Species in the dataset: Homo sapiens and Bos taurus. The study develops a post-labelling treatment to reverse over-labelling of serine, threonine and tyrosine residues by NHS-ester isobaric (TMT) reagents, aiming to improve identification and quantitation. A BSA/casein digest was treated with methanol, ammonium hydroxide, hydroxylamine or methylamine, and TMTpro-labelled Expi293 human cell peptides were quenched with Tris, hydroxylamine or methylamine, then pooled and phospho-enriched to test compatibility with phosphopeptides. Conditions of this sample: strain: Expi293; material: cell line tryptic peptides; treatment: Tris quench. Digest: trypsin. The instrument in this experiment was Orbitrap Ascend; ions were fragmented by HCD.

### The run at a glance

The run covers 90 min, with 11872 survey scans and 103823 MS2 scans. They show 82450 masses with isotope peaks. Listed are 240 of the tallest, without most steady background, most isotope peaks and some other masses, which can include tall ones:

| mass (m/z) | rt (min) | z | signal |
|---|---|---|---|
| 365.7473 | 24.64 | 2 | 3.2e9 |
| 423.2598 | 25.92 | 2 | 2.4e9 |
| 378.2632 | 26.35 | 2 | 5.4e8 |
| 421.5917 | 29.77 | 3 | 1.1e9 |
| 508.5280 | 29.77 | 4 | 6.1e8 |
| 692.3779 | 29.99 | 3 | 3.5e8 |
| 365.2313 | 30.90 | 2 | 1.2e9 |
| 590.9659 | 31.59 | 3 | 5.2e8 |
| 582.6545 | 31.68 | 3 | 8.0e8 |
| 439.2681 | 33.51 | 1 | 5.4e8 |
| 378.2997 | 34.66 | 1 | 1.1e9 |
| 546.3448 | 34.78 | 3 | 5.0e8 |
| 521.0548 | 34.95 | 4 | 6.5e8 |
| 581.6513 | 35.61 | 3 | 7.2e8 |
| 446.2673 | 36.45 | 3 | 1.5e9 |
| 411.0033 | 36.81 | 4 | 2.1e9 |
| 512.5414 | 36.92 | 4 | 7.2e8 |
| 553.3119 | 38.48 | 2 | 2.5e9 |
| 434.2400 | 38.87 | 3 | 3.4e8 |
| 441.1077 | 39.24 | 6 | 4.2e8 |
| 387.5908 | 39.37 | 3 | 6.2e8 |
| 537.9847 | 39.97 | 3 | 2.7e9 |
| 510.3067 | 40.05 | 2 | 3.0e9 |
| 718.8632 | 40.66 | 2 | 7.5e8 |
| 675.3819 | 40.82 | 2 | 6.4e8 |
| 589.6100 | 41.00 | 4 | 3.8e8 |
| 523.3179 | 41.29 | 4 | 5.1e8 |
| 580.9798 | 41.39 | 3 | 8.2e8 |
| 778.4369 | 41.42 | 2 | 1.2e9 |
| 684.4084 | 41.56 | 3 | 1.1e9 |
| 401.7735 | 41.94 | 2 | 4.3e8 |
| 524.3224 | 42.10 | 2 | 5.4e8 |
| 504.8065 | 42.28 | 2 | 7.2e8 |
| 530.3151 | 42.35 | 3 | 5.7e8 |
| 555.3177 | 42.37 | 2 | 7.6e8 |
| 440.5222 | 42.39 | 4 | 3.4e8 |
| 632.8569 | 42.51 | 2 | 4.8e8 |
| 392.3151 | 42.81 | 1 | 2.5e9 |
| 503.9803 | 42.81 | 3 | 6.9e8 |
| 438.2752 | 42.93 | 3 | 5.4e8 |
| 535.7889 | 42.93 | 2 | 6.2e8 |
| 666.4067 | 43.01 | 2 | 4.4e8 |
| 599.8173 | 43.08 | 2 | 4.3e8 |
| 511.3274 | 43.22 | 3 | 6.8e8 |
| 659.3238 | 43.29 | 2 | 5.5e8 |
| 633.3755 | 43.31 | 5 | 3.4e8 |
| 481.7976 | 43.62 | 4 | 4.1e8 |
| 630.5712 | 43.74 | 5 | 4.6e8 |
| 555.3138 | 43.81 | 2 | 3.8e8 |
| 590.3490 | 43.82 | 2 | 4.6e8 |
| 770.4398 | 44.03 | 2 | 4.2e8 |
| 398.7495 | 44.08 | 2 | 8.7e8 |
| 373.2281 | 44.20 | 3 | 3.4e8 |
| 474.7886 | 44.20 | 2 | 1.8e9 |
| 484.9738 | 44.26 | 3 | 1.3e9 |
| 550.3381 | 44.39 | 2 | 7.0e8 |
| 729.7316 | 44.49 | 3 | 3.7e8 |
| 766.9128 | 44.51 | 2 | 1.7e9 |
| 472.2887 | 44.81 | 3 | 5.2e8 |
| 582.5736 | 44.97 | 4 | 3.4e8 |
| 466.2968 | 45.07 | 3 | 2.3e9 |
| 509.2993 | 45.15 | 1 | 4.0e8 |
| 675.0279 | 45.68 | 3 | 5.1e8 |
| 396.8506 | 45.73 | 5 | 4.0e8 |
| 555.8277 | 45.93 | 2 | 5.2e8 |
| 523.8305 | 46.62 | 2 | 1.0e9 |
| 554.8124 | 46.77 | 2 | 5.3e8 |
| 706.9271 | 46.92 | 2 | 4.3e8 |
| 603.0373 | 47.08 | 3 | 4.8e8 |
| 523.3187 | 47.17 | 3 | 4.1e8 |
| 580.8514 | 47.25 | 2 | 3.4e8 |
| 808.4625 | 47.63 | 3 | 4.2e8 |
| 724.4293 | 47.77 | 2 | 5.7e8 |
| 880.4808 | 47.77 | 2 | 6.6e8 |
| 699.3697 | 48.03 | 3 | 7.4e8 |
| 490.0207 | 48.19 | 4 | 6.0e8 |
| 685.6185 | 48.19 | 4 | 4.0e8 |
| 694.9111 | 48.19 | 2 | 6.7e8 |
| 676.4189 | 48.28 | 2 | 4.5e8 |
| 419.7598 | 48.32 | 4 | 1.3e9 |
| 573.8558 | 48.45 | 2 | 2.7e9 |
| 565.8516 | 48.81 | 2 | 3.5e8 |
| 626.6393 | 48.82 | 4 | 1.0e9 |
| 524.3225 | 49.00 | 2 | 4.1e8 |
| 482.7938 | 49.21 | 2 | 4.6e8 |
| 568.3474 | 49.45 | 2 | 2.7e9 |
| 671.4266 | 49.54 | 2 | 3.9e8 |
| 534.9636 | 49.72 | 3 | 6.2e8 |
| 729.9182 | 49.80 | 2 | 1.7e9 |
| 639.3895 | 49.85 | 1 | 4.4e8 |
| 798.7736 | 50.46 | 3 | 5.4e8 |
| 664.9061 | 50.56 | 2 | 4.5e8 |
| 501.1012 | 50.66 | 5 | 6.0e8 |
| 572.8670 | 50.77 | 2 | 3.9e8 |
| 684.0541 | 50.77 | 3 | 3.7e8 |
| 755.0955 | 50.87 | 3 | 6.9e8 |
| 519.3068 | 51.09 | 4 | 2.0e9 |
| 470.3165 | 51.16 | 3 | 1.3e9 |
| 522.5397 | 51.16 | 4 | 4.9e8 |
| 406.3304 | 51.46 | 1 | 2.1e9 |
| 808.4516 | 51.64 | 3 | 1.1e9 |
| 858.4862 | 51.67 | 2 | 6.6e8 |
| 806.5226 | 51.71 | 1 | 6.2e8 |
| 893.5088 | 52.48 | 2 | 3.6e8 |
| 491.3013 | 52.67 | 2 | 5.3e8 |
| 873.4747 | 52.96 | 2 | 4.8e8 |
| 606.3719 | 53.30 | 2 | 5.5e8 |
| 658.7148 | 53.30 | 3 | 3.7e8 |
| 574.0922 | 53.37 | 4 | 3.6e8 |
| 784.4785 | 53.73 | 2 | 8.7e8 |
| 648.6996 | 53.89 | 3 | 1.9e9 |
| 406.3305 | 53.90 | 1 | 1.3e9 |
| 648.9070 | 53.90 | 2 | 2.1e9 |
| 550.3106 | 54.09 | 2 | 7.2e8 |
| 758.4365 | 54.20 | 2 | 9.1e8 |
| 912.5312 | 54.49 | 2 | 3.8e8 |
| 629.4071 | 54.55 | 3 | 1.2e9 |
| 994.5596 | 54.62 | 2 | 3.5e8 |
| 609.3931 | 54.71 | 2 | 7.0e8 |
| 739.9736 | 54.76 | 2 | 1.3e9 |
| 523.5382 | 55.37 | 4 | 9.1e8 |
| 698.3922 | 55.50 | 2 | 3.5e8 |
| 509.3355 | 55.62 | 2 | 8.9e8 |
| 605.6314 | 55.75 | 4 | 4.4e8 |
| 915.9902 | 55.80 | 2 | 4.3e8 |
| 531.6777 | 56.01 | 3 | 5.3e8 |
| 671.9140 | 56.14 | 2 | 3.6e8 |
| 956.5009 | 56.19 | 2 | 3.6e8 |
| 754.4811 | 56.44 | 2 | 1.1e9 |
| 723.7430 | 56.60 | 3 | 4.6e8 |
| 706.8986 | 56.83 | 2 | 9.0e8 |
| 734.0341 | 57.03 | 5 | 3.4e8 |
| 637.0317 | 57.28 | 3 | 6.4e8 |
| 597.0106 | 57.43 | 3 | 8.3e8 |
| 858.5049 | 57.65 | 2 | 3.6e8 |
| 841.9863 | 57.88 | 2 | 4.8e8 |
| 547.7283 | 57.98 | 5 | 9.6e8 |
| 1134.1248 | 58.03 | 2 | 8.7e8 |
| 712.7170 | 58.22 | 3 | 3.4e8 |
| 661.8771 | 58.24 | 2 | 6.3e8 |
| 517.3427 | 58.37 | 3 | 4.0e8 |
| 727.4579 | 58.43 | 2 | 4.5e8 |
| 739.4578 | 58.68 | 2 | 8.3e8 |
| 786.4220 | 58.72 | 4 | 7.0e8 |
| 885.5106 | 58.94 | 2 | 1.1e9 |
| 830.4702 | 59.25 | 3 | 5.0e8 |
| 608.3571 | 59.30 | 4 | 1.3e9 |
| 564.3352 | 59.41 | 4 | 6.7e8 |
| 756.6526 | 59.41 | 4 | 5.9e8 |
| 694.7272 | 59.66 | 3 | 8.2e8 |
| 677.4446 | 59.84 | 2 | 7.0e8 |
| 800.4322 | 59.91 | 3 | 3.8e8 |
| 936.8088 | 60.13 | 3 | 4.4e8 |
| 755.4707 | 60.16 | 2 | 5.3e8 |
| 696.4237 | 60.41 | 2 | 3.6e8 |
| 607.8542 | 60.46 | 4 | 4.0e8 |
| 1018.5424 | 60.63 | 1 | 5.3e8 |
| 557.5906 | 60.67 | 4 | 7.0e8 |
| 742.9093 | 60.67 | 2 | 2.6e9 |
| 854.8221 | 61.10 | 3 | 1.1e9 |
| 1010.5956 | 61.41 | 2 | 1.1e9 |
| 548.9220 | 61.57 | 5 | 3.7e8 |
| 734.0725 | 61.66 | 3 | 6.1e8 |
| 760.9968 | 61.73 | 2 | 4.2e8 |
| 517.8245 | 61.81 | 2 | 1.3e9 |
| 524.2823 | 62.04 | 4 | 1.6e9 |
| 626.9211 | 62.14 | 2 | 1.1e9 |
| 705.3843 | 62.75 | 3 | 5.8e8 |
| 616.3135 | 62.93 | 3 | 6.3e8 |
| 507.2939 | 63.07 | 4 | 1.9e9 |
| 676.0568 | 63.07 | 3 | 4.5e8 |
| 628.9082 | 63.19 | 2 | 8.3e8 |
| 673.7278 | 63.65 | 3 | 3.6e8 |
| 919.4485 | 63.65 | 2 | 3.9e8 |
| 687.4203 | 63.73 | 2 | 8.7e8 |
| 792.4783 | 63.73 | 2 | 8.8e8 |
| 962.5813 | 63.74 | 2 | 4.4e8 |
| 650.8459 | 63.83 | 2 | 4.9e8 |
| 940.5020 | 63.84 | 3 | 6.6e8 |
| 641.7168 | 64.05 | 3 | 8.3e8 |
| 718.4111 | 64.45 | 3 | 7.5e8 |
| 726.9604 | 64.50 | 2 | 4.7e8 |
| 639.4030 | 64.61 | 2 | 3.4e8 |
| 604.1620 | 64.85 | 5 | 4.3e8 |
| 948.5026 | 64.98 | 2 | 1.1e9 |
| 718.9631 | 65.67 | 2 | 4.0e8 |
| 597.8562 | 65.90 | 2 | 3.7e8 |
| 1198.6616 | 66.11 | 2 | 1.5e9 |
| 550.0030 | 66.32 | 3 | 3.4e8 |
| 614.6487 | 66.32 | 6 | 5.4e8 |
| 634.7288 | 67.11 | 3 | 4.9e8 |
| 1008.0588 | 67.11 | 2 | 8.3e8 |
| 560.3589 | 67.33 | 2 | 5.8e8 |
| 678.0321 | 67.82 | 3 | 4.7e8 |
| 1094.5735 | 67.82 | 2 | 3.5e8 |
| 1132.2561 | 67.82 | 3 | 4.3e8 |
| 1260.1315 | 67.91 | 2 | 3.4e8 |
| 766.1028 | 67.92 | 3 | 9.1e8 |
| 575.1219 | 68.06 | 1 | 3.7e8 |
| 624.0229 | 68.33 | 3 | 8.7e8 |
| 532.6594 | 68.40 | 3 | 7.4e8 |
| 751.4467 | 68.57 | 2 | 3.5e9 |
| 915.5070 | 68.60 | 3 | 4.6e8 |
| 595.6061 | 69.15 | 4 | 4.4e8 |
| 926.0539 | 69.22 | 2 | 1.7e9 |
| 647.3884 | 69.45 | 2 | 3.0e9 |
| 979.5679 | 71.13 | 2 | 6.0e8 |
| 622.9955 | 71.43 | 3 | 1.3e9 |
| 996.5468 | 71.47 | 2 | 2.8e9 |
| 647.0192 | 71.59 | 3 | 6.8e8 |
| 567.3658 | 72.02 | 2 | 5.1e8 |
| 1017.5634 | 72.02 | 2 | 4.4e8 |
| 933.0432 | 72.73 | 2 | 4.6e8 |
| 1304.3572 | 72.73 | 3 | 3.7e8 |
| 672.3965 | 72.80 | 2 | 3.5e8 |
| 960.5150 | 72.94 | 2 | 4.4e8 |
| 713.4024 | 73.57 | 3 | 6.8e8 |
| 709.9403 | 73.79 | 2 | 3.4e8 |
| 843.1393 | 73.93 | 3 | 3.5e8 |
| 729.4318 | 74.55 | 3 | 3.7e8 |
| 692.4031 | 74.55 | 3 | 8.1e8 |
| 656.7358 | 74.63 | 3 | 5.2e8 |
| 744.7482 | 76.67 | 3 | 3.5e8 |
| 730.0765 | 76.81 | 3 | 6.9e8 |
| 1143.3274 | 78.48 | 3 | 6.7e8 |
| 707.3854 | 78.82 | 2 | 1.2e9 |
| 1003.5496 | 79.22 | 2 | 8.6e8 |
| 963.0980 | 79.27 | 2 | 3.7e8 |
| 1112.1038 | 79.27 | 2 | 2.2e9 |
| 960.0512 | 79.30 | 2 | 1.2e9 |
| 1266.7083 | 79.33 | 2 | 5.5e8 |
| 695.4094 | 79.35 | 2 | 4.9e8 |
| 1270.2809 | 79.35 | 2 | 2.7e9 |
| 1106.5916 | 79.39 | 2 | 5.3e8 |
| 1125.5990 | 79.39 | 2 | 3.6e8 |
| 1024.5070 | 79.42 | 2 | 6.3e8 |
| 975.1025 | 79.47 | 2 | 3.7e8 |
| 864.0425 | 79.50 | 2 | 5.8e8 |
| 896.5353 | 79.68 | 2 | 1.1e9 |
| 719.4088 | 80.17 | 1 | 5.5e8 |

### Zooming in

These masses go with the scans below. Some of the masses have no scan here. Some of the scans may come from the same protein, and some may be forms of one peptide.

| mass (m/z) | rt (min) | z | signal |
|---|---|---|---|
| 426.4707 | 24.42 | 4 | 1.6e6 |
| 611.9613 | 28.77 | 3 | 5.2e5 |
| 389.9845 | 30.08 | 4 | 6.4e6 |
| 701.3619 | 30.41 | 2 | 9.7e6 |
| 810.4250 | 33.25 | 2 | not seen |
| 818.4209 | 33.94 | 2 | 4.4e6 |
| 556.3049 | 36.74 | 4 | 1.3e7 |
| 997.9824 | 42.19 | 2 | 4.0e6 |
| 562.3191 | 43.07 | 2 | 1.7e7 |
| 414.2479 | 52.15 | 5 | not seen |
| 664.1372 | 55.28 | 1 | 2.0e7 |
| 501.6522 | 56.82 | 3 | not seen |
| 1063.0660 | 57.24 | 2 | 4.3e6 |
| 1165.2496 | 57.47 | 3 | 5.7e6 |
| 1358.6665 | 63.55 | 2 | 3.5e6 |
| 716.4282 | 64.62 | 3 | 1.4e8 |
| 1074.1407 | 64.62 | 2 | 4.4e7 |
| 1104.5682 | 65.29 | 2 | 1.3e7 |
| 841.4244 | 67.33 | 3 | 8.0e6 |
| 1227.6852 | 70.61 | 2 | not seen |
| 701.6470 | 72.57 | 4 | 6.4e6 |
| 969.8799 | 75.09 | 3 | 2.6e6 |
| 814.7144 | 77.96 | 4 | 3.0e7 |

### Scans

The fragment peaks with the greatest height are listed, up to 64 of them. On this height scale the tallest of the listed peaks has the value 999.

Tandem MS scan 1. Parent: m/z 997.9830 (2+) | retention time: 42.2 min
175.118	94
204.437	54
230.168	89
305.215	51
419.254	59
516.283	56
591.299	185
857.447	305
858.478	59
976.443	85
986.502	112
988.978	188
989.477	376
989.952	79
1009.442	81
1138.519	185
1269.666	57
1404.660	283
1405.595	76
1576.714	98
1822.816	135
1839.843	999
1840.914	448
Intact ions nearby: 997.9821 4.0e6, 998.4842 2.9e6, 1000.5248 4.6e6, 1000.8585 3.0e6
Fragment matches: y1 +R at 175.118, y4 +NVQ at 516.283, y7 +PML at 857.447, y8 +E at 986.502, y12 at 1404.660, y14 +GD at 1576.714, b1 +(tmtpro)-N at 419.254, b3 +GD at 591.299, b8 at 1138.519, parent-18(2+) at 988.978, parent-17(2+) at 989.477
Ranking:
  (tmtpro)-NGDTSTEEPMLNVQR: 90%
Source protein: Small ribosomal subunit protein mS34 (MRPS34, P82930)

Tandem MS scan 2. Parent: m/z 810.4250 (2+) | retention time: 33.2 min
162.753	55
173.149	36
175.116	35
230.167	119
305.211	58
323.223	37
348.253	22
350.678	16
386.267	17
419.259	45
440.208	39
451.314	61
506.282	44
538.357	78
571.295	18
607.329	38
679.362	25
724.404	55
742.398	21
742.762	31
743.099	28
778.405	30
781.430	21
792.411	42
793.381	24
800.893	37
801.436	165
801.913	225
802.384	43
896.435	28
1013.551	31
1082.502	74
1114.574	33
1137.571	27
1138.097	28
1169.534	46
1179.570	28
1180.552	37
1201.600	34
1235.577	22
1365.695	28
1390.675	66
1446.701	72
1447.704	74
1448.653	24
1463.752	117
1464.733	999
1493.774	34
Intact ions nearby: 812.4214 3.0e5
Fragment matches: y1 +K(tmtpro) at 451.314, y2 +S at 538.357, y8 at 1114.574, y9 +S at 1201.600, b1 +(tmtpro)-N at 419.259, b2 +S at 506.282, b8 at 1082.502, b9 +S at 1169.534, parent-18(2+) at 801.436, parent-17(2+) at 801.913, cleaved tag at 305.211
Ranking:
  (tmtpro)-NSATGMESSK(tmtpro): 90%
Source protein: Pregnancy-specific beta-1-glycoprotein 3 (PSG3, Q16557)

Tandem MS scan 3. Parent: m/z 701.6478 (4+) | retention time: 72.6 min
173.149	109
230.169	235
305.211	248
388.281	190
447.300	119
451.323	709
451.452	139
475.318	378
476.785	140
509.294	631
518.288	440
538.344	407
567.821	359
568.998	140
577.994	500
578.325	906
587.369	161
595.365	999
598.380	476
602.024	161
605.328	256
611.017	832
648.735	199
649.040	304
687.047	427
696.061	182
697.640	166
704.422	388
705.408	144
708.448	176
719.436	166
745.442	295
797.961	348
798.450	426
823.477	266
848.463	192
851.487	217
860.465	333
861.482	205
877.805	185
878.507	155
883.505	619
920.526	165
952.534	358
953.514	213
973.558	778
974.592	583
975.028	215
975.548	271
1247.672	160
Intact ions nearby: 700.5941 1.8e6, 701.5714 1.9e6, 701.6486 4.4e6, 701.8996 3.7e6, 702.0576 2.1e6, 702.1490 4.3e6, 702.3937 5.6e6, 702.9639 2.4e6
Fragment matches: y1 +K(tmtpro) at 451.323, y2 +F at 598.380, y3 +F at 745.442, y4 +D at 860.465, y5 +I at 973.558, y9(2+) at 878.507, b2 +(tmtpro)-GL at 475.318, b4 +PF at 719.436, b5 +E at 848.463, b9(2+) at 797.961, b10(3+) +H at 577.994, b11(3+) +V at 611.017, b13(3+) +ID at 687.047, cleaved tag at 305.211, b10(3+) M+1 at 578.325
Ranking:
  (tmtpro)-GLPFEAENK(tmtpro)HVIDFFK(tmtpro): 99%
Source protein: RNA-binding protein 12 (RBM12, Q9NTZ6)

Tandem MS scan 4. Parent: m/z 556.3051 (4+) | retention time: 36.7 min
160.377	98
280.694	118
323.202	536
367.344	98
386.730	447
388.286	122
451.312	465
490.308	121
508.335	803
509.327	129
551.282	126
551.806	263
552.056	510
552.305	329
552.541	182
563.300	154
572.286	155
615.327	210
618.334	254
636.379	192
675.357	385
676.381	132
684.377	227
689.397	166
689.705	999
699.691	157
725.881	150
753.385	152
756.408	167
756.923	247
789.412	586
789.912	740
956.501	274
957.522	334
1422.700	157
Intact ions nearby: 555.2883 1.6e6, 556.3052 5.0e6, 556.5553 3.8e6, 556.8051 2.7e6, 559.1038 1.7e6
Fragment matches: y1 +K(tmtpro) at 451.312, y2 +G at 508.335, y3(2+) +H at 323.202, y10(2+) at 725.881, b2(2+) +(tmtpro)-VR at 280.694, b4(2+) +PD at 386.730, b8(2+) at 618.334, b9(2+) +N at 675.357, b11(2+) +LD at 789.412, parent-18(4+) at 551.806, parent-18(4+) M+1 at 552.056, parent-18(4+) M+2 at 552.305, b11(2+) M+1 at 789.912
Ranking:
  (tmtpro)-VRPDYTAQNLDHGK(tmtpro): 99%
Source protein: Small ribosomal subunit protein mS34 (MRPS34, P82930)

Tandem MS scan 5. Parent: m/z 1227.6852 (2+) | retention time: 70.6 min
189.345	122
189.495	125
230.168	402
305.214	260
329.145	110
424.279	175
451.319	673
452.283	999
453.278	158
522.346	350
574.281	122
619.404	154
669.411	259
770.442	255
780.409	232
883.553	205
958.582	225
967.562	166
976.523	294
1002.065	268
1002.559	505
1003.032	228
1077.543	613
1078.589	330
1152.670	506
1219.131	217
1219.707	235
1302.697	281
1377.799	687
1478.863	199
Fragment matches: y1 +K(tmtpro) at 451.319, y5 at 883.553, y10 at 1377.799, y11 +T at 1478.863, y17(2+) at 1002.065, b1 +(tmtpro)-F at 452.283, b5 at 780.409, b10 at 1302.697, int. PSSG at 329.145, cleaved tag at 305.214, y17(2+) M+1 at 1002.559
Ranking:
  (tmtpro)-FPSSGPVTPQPTALTFAK(tmtpro): 90%
Source protein: Lipid droplet-regulating VLDL assembly factor AUP1 (AUP1, Q9Y679)

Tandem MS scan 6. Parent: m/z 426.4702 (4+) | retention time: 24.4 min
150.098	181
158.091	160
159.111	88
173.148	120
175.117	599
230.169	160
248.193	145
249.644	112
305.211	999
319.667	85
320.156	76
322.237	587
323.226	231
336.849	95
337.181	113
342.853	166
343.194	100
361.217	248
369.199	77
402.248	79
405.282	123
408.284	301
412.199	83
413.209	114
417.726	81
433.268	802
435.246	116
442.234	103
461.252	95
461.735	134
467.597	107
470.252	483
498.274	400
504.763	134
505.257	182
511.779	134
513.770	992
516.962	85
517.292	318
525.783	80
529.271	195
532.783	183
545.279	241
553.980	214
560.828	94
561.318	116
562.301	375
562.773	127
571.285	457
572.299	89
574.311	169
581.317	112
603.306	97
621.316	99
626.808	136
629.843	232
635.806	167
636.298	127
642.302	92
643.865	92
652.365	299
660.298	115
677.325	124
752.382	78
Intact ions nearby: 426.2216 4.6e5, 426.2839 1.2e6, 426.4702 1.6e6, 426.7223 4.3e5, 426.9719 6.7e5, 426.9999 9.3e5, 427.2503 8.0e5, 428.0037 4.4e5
Fragment matches: y1 +R at 175.117, y3 +SV at 361.217, y4 +H at 498.274, y4(2+) at 249.644, y8(2+) at 470.252, y9(2+) +S at 513.770, y9(3+) at 342.853, y10(2+) +D at 571.285, y11(2+) +E at 635.806, b1 +(tmtpro)-Q at 433.268, b2 +E at 562.301, b3 +D at 677.325, b8(2+) at 603.306, y1-17 at 158.091, y6-17 at 752.382, y8-18(2+) at 461.252, y8-17(2+) at 461.735, y9-18(2+) at 504.763, y9-17(2+) at 505.257, y10-17(2+) at 562.773, y11-18(2+) at 626.808, b2-17 at 545.279, b3-17 at 660.298, a1 at 405.282, int. GLRD at 442.234, cleaved tag at 305.211
Ranking:
  (tmtpro)-QEDSGLRDHSVR: 99%
Source protein: Lipid droplet-regulating VLDL assembly factor AUP1 (AUP1, Q9Y679)

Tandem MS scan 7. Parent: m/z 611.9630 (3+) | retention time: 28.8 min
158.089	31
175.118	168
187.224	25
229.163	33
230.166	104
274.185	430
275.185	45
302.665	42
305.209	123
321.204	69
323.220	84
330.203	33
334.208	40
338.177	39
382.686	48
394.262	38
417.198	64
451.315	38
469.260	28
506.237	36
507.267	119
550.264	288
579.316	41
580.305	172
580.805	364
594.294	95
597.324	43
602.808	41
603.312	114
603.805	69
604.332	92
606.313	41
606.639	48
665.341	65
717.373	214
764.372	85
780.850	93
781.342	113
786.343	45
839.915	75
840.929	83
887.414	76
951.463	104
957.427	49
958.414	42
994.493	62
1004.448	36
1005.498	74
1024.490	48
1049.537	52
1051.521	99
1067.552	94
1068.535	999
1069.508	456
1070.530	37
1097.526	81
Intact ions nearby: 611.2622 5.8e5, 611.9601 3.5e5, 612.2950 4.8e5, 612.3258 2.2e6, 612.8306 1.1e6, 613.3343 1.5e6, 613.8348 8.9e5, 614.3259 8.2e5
Fragment matches: y1 +R at 175.118, y2 +V at 274.185, y9 at 957.427, y10 +L at 1070.530, b3 +(tmtpro)-NAN at 604.332, b4 +C(cam) at 764.372, b7 +LAT at 1049.537, b12(2+) at 780.850, y1-17 at 158.089
Ranking:
  (tmtpro)-NANC(cam)LATSHDGDVR: 90%
Source protein: GATOR2 complex protein WDR59 (WDR59, Q6PJI9)

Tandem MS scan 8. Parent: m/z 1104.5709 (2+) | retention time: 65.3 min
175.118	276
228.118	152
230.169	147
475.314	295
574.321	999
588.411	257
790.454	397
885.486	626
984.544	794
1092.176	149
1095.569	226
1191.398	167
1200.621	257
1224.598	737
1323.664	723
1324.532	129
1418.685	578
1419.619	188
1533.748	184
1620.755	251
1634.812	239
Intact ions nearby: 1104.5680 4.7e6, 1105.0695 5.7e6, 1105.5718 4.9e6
Fragment matches: y1 +R at 175.118, y6 at 574.321, y9 +PVD at 885.486, y10 +V at 984.544, y12 +TD at 1200.621, y14 +SM at 1418.685, y15 +D at 1533.748, y16 +S at 1620.755, b2 +(tmtpro)-GL at 475.314, b3 +L at 588.411, b5 +SD at 790.454, b9 at 1224.598, b10 +V at 1323.664, b13 +PVD at 1634.812, parent-18(2+) at 1095.569
Ranking:
  (tmtpro)-GLLSDSMTDVPVDTGVAAR: 99%
Source protein: Tumor protein D54 (TPD52L2, O43399)

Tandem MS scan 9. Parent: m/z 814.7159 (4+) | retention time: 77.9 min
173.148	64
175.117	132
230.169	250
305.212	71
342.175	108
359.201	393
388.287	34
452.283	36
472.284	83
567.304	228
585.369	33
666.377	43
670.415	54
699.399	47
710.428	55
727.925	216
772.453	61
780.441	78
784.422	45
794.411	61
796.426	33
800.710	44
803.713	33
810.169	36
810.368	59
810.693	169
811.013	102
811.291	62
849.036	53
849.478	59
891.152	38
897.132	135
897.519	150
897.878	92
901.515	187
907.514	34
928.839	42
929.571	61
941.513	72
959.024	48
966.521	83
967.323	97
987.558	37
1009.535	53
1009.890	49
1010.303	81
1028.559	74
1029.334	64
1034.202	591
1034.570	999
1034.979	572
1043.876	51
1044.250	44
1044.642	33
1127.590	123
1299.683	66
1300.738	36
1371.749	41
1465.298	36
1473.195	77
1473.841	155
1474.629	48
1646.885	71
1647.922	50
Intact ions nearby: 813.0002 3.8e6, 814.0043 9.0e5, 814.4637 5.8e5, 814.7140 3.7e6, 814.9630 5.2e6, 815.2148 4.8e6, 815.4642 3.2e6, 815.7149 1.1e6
Fragment matches: y1 +R at 175.117, y3 +PS at 359.201, y4 +L at 472.284, y5 +L at 585.369, y8 +QNN at 941.513, y9 +W at 1127.590, y10(2+) +K(tmtpro) at 780.441, y12(2+) +LE at 901.515, y13(2+) +D at 959.024, b1 +(tmtpro)-F at 452.283, b2 +D at 567.304, b3 +V at 666.377, b5 +QL at 907.514, b6(2+) +K(tmtpro) at 670.415, b7(2+) +D at 727.925, b10(3+) +LEK(tmtpro) at 710.428, b11(3+) +W at 772.453, y3-17 at 342.175, y7-17 at 796.426, cleaved tag at 305.212
Ranking:
  (tmtpro)-FDVQLK(tmtpro)DLEK(tmtpro)WQNNLLPSR: 99%
Source protein: Small ribosomal subunit protein uS8 (RPS15A, P62244)

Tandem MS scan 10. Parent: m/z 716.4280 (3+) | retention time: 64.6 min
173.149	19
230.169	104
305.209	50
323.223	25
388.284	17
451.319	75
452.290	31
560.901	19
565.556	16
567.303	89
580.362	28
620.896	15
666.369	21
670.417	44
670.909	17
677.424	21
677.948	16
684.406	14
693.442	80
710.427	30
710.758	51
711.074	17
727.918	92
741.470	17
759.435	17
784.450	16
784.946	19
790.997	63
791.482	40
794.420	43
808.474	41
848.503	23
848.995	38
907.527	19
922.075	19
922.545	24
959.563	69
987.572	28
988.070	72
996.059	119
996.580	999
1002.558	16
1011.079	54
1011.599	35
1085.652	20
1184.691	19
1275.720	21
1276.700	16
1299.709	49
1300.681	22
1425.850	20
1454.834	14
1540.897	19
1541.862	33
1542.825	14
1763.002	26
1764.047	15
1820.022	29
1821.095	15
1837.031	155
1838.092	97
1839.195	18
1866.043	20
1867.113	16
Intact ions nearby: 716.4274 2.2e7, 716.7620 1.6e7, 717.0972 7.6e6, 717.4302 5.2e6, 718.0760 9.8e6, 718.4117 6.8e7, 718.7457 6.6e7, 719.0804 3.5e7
Against scan 9, the neutral mass is about 1108.57 Da lighter. Shared peaks include that scan's b1, b2, b3, b5, b6(2+) and b7(2+).
Fragment matches: y1 +K(tmtpro) at 451.319, y2 +E at 580.362, y3 +L at 693.442, y4 +D at 808.474, y5(2+) +K(tmtpro) at 620.896, y6(2+) +L at 677.424, y7(2+) +Q at 741.470, y8(2+) +V at 790.997, y9(2+) +D at 848.503, b1 +(tmtpro)-F at 452.290, b2 +D at 567.303, b3 +V at 666.369, b5 +QL at 907.527, b6(2+) +K(tmtpro) at 670.417, b7 +D at 1454.834, b7(2+) at 727.918, b9(2+) +LE at 848.995, parent-18(3+) at 710.427, parent-17(3+) at 710.758
Ranking:
  (tmtpro)-FDVQLK(tmtpro)DLEK(tmtpro): 99%
Source protein: Small ribosomal subunit protein uS8 (RPS15A, P62244)

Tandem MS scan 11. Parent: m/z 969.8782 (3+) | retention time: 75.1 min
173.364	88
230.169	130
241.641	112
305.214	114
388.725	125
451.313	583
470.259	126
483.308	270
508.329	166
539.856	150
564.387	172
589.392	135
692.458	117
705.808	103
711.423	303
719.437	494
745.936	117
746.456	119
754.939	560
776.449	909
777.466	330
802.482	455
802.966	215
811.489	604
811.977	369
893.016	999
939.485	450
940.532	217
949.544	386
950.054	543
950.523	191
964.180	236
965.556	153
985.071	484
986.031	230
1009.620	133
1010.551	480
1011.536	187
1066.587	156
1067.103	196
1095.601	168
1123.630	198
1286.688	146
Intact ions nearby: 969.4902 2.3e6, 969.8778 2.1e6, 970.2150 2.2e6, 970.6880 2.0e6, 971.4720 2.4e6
Fragment matches: y1 +K(tmtpro) at 451.313, y2 +G at 508.329, y4 +PN at 719.437, y5 +G at 776.449, y5(2+) at 388.725, y6(2+) +Y at 470.259, y7 +A at 1010.551, y8 +I at 1123.630, y9 +Y at 1286.688, b3(2+) +(tmtpro)-K(tmtpro)LD at 483.308, b4(2+) +I at 539.856, b5(2+) +V at 589.392, b7(2+) +ED at 711.423, b8(2+) +S at 754.939, b9(2+) +I at 811.489, b10(2+) +Y at 893.016, b11(2+) +I at 949.544, b12(2+) +A at 985.071, b13(2+) +Y at 1066.587, b8-18(2+) at 745.936, b9-18(2+) at 802.482, b9-17(2+) at 802.966, b11-18(2+) at 940.532, cleaved tag at 305.214
Ranking:
  (tmtpro)-K(tmtpro)LDIVEDSIYIAYGPNGK(tmtpro): 99%
Source protein: RNA-binding protein 12 (RBM12, Q9NTZ6)

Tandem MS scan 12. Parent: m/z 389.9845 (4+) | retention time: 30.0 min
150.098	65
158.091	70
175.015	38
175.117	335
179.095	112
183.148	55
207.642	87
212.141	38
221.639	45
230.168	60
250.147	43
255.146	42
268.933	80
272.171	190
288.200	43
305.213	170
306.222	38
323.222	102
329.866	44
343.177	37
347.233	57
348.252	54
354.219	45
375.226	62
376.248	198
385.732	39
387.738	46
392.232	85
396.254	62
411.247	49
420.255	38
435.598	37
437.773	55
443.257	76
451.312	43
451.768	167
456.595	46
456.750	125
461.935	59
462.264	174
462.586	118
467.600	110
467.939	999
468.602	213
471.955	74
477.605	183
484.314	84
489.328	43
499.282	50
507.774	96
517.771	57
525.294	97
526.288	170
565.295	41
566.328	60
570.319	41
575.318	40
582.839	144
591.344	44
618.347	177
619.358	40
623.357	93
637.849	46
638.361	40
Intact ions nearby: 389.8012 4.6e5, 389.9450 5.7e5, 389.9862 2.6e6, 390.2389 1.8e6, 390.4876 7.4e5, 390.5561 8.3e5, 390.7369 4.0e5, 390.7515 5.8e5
Fragment matches: y1 +R at 175.117, y2 +P at 272.171, y6(2+) at 392.232, y7(2+) +E at 456.750, y9(2+) +LR at 591.344, b1 +(tmtpro)-A at 376.248, b2 +L at 489.328, b3(2+) +R at 323.222, b4(2+) +E at 387.738, b5(2+) +Q at 451.768, y1-17 at 158.091, y2-17 at 255.146, y3-17 at 411.247, y4-17 at 525.294, y5-17 at 638.361, y8-17(2+) at 526.288, y9-17(2+) at 582.839, b5-17(2+) at 443.257, a1 at 348.252, parent-17(4+) at 385.732, cleaved tag at 305.213
Ranking:
  (tmtpro)-ALREQLNRPR: 99%
Source protein: Small ribosomal subunit protein mS34 (MRPS34, P82930)

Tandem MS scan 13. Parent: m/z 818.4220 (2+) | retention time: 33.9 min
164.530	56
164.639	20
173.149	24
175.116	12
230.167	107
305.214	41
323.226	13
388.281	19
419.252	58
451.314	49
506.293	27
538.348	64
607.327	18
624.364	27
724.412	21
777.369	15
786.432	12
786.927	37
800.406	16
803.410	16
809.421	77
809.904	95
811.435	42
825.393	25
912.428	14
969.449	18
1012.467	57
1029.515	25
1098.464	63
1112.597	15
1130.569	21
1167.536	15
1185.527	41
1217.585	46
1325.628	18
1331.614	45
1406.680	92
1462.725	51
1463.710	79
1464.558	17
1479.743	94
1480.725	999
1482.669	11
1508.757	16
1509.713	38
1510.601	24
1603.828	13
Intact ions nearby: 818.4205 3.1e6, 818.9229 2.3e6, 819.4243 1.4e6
Compared with scan 2, the neutral mass is about 15.99 Da heavier. Shared peaks include that scan's b1, b2, y1 and y2. Moved by the same mass: that scan's b9 to 1185.527, y8 to 1130.569, y9 to 1217.585.
Fragment matches: y1 +K(tmtpro) at 451.314, y2 +S at 538.348, y8 at 1130.569, y9 +S at 1217.585, b1 +(tmtpro)-N at 419.252, b2 +S at 506.293, b9 at 1185.527, b9-18 at 1167.536, parent-18(2+) at 809.421, parent-17(2+) at 809.904, cleaved tag at 305.214
Ranking:
  (tmtpro)-NSATGM(ox)ESSK(tmtpro): 85%
Source protein: Pregnancy-specific beta-1-glycoprotein 3 (PSG3, Q16557)

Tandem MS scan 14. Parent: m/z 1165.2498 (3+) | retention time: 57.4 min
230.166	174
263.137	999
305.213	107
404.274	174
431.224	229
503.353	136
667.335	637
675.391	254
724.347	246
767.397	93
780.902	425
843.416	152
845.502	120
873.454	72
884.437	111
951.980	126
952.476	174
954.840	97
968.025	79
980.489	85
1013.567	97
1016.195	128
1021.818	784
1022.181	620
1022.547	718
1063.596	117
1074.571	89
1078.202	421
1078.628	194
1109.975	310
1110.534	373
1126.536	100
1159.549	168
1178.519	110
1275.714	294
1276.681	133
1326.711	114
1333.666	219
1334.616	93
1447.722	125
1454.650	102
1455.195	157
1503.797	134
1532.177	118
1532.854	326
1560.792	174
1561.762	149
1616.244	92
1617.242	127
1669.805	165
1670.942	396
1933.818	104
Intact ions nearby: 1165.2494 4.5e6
Fragment matches: y2 +PF at 263.137, y4 +PA at 431.224, y8 at 843.416, y9 +K(tmtpro) at 1275.714, b2 +(tmtpro)-VV at 503.353, b4 +GD at 675.391, b7 +REN at 1074.571, b10 +GSD at 1333.666, b10(2+) at 667.335, b11 +N at 1447.722, b11(2+) at 724.347, b12 +L at 1560.792, b12(2+) at 780.902, b16(2+) at 951.980, b17(2+) +G at 980.489, cleaved tag at 305.213, b16(2+) M+1 at 952.476
Ranking:
  (tmtpro)-VVGDRENGSDNLPSSAGSGDK(tmtpro)PLSDPAPF: 90%
Source protein: Tumor protein D54 (TPD52L2, O43399)

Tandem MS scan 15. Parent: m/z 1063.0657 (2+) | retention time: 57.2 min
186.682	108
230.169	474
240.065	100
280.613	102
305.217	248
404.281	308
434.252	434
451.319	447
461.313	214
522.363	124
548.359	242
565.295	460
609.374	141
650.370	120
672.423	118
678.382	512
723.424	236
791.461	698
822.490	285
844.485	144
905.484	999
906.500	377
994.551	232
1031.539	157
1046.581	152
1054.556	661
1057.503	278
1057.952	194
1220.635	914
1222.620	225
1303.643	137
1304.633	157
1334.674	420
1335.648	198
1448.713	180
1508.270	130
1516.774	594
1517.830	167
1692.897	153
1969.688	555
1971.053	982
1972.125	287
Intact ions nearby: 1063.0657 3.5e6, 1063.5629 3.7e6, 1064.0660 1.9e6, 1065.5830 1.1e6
Fragment matches: y1 +K(tmtpro) at 451.319, y2 +A at 522.363, y3 +S at 609.374, y4 +N at 723.424, y5 +V at 822.490, y7 +GD at 994.551, y9 +PE at 1220.635, y10 +N at 1334.674, b1 +(tmtpro)-E at 434.252, b2 +M at 565.295, b3 +I at 678.382, b4 +L at 791.461, b9 at 1303.643, b11 +VN at 1516.774, parent-17(2+) at 1054.556
Ranking:
  (tmtpro)-EMILNPEGDVNSAK(tmtpro): 99%
Source protein: RNA-binding protein 12 (RBM12, Q9NTZ6)

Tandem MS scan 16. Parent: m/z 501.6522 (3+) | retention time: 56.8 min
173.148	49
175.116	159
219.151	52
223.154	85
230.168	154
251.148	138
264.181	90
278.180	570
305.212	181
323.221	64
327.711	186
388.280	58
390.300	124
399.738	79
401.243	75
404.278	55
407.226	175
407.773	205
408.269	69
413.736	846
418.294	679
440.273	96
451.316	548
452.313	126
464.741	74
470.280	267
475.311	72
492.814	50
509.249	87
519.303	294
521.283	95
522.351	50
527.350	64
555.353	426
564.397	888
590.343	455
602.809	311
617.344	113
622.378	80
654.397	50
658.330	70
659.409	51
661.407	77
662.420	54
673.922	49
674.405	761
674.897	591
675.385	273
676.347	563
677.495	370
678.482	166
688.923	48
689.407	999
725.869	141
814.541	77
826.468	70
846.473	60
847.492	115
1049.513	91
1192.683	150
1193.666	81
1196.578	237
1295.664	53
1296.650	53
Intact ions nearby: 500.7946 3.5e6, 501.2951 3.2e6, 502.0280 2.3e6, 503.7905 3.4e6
Fragment matches: y1 +K(tmtpro) at 451.316, y2 +L at 564.397, y4 +HL at 814.541, y4(2+) at 407.773, b1 +(tmtpro)-V at 404.278, b2 +D at 519.303, b3 +A at 590.343, b4 +V at 689.407, b5 +H at 826.468, b5(2+) at 413.736, b6(2+) +L at 470.280, cleaved tag at 305.212
Ranking:
  (tmtpro)-VDAVHLLK(tmtpro): 99%
Source protein: RNA-binding protein 12 (RBM12, Q9NTZ6)

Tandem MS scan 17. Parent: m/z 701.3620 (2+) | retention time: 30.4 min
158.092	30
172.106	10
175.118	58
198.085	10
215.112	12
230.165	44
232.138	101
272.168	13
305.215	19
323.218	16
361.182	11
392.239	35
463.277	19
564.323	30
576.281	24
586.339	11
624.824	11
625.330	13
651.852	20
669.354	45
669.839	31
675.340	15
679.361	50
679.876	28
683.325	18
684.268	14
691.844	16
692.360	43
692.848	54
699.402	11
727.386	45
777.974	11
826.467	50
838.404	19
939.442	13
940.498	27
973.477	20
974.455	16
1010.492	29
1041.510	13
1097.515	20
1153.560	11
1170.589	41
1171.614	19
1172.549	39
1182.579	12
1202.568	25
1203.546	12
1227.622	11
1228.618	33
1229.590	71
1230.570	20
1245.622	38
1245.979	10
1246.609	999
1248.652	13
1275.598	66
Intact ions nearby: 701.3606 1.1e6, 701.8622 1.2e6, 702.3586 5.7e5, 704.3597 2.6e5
Fragment matches: y1 +R at 175.118, y2 +G at 232.138, y3 +E at 361.182, y5 +NT at 576.281, y6 +V at 675.340, y7 +Y at 838.404, y8 +T at 939.442, y9 +A at 1010.492, b1 +(tmtpro)-S at 392.239, b2 +A at 463.277, b3 +T at 564.323, b4 +Y at 727.386, b5 +V at 826.467, b6 +N at 940.498, b8 +TE at 1170.589, b9 +G at 1227.622, y1-17 at 158.092, y2-17 at 215.112, b8-17 at 1153.560, parent-18(2+) at 692.360, parent-17(2+) at 692.848, cleaved tag at 305.215
Ranking:
  (tmtpro)-SATYVNTEGR: 99%
Source protein: NADH-ubiquinone oxidoreductase 75 kDa subunit, mitochondrial (NDUFS1, P28331)

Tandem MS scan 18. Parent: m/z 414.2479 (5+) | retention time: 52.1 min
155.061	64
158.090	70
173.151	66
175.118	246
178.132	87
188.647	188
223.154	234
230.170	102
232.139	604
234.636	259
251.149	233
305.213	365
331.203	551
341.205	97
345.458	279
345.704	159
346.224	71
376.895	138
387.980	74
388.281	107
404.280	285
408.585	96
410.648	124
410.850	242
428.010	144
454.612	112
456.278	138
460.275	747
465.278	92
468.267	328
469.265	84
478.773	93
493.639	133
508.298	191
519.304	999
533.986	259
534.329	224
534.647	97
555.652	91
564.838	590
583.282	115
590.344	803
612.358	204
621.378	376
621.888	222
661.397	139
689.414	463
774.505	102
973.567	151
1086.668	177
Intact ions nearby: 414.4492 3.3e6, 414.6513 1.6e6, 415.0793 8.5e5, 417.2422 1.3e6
Against scan 16, the neutral mass is about 564.27 Da heavier. Recurring here: scan 16's b1, b2, b3 and b4.
Fragment matches: y1 +R at 175.118, y2 +G at 232.139, y3 +V at 331.203, y4 +H at 468.267, y4(2+) at 234.636, y5 +D at 583.282, y6(2+) +K(tmtpro) at 508.298, y7(2+) +L at 564.838, y7(3+) at 376.895, y8(2+) +L at 621.378, y9(3+) +H at 460.275, b1 +(tmtpro)-V at 404.280, b2 +D at 519.304, b3 +A at 590.344, b4 +V at 689.414, b9(3+) at 533.986, y1-17 at 158.090, parent-18(5+) at 410.648, parent-17(5+) at 410.850, int. HL-28 at 223.154, int. HL at 251.149, cleaved tag at 305.213
Ranking:
  (tmtpro)-VDAVHLLK(tmtpro)DHVGR: 99%
Source protein: RNA-binding protein 12 (RBM12, Q9NTZ6)

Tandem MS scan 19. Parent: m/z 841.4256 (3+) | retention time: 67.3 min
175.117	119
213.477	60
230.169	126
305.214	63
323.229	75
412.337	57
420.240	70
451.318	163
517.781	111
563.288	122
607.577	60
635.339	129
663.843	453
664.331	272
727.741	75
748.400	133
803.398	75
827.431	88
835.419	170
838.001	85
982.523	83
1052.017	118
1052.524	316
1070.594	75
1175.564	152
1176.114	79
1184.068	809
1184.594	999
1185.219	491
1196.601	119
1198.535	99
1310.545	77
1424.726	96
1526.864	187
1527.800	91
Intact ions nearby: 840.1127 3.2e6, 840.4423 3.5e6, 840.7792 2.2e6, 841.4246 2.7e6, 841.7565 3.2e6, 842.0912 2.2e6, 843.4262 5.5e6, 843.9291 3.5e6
Fragment matches: y1 +R at 175.117, y5 at 563.288, y9(2+) at 517.781, y11(2+) +YE at 663.843, y18(2+) at 1052.017, b1 +(tmtpro)-D at 420.240, b3 +SQ at 635.339, b4 +L at 748.400, b6 +YA at 982.523, b8 +VD at 1196.601, y7-17 at 803.398, parent-18(3+) at 835.419, cleaved tag at 305.214
Ranking:
  (tmtpro)-DSQLYAVDYETLTRPFSGR: 90%
Source protein: Small ribosomal subunit protein mS34 (MRPS34, P82930)

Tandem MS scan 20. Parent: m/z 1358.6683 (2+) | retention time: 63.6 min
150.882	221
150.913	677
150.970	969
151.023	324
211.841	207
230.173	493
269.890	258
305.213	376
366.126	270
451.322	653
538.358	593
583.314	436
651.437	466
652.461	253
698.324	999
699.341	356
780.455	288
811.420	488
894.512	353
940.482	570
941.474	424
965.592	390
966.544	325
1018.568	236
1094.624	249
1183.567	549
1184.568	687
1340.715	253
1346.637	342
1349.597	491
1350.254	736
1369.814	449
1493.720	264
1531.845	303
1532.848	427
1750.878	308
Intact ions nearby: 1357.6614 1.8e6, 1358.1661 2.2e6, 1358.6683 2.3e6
Fragment matches: y1 +K(tmtpro) at 451.322, y2 +S at 538.358, y3 +L at 651.437, y5 +NE at 894.512, y10 at 1531.845, b2 +(tmtpro)-YD at 583.314, b3 +D at 698.324, b4 +I at 811.420, b5 +E at 940.482, b8 +GAN(deam) at 1183.567, b9 +Y at 1346.637, cleaved tag at 305.213, b8 M+1 at 1184.568, y10 M+1 at 1532.848
Ranking:
  (tmtpro)-YDDIEGAN(deam)YFQQANELSK(tmtpro) picked at isotope +2: 75%
  (tmtpro)-YDDIEGANYFQQAN(deam)ELSK(tmtpro) picked at isotope +2: 10%
Source protein: NADH-ubiquinone oxidoreductase 75 kDa subunit, mitochondrial (NDUFS1, P28331)

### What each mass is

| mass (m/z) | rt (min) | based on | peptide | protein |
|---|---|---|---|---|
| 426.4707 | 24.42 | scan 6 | (tmtpro)-QEDSGLRDHSVR | AUP1 |
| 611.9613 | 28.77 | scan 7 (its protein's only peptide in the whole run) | (tmtpro)-NANC(cam)LATSHDGDVR | WDR59 (rests on one peptide) |
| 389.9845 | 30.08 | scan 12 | (tmtpro)-ALREQLNRPR | MRPS34 |
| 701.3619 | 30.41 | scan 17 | (tmtpro)-SATYVNTEGR | NDUFS1 |
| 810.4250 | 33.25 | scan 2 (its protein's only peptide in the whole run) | (tmtpro)-NSATGMESSK(tmtpro) | PSG3 (rests on one peptide) |
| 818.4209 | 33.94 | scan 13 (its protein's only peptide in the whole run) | (tmtpro)-NSATGM(ox)ESSK(tmtpro) | PSG3 (rests on one peptide) |
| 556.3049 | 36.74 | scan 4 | (tmtpro)-VRPDYTAQNLDHGK(tmtpro) | MRPS34 |
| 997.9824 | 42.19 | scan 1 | (tmtpro)-NGDTSTEEPMLNVQR | MRPS34 |
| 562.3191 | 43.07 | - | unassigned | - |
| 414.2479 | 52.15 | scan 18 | (tmtpro)-VDAVHLLK(tmtpro)DHVGR | RBM12 |
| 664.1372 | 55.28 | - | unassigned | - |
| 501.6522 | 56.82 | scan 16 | (tmtpro)-VDAVHLLK(tmtpro) | RBM12 |
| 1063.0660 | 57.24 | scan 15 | (tmtpro)-EMILNPEGDVNSAK(tmtpro) | RBM12 |
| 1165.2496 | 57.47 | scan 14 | (tmtpro)-VVGDRENGSDNLPSSAGSGDK(tmtpro)PLSDPAPF | TPD52L2 |
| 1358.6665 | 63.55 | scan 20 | (tmtpro)-YDDIEGAN(deam)YFQQANELSK(tmtpro) picked at isotope +2 (uncertain) | NDUFS1 |
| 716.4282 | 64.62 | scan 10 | (tmtpro)-FDVQLK(tmtpro)DLEK(tmtpro) | RPS15A |
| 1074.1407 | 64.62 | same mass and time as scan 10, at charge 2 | (tmtpro)-FDVQLK(tmtpro)DLEK(tmtpro) | RPS15A |
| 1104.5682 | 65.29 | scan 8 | (tmtpro)-GLLSDSMTDVPVDTGVAAR | TPD52L2 |
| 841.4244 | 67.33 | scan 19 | (tmtpro)-DSQLYAVDYETLTRPFSGR | MRPS34 |
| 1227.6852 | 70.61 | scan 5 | (tmtpro)-FPSSGPVTPQPTALTFAK(tmtpro) | AUP1 |
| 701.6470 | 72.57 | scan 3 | (tmtpro)-GLPFEAENK(tmtpro)HVIDFFK(tmtpro) | RBM12 |
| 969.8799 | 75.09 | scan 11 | (tmtpro)-K(tmtpro)LDIVEDSIYIAYGPNGK(tmtpro) | RBM12 |
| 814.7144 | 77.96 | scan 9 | (tmtpro)-FDVQLK(tmtpro)DLEK(tmtpro)WQNNLLPSR | RPS15A |

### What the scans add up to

- Scans 1, 4, 12 and 19: 4 peptides of Small ribosomal subunit protein mS34 (MRPS34, P82930). These scans cover residues 20-48, 100-113 and 181-195 of its 218 residues.
- Scans 3, 11, 15, 16 and 18: 5 peptides of RNA-binding protein 12 (RBM12, Q9NTZ6). These scans cover residues 329-341, 436-469 and 530-543 of its 932 residues.
- Scans 5 and 6: 2 peptides of Lipid droplet-regulating VLDL assembly factor AUP1 (AUP1, Q9Y679). These scans cover residues 79-90 and 360-377 of its 410 residues.
- Scans 8 and 14: 2 peptides of Tumor protein D54 (TPD52L2, O43399). These scans cover residues 16-34 and 178-206 of its 206 residues.
- Scans 9 and 10: 2 peptides of Small ribosomal subunit protein uS8 (RPS15A, P62244). These scans cover residues 79-97 of its 130 residues.
- Scans 17 and 20: 2 peptides of NADH-ubiquinone oxidoreductase 75 kDa subunit, mitochondrial (NDUFS1, P28331). These scans cover residues 593-602 and 656-673 of its 727 residues.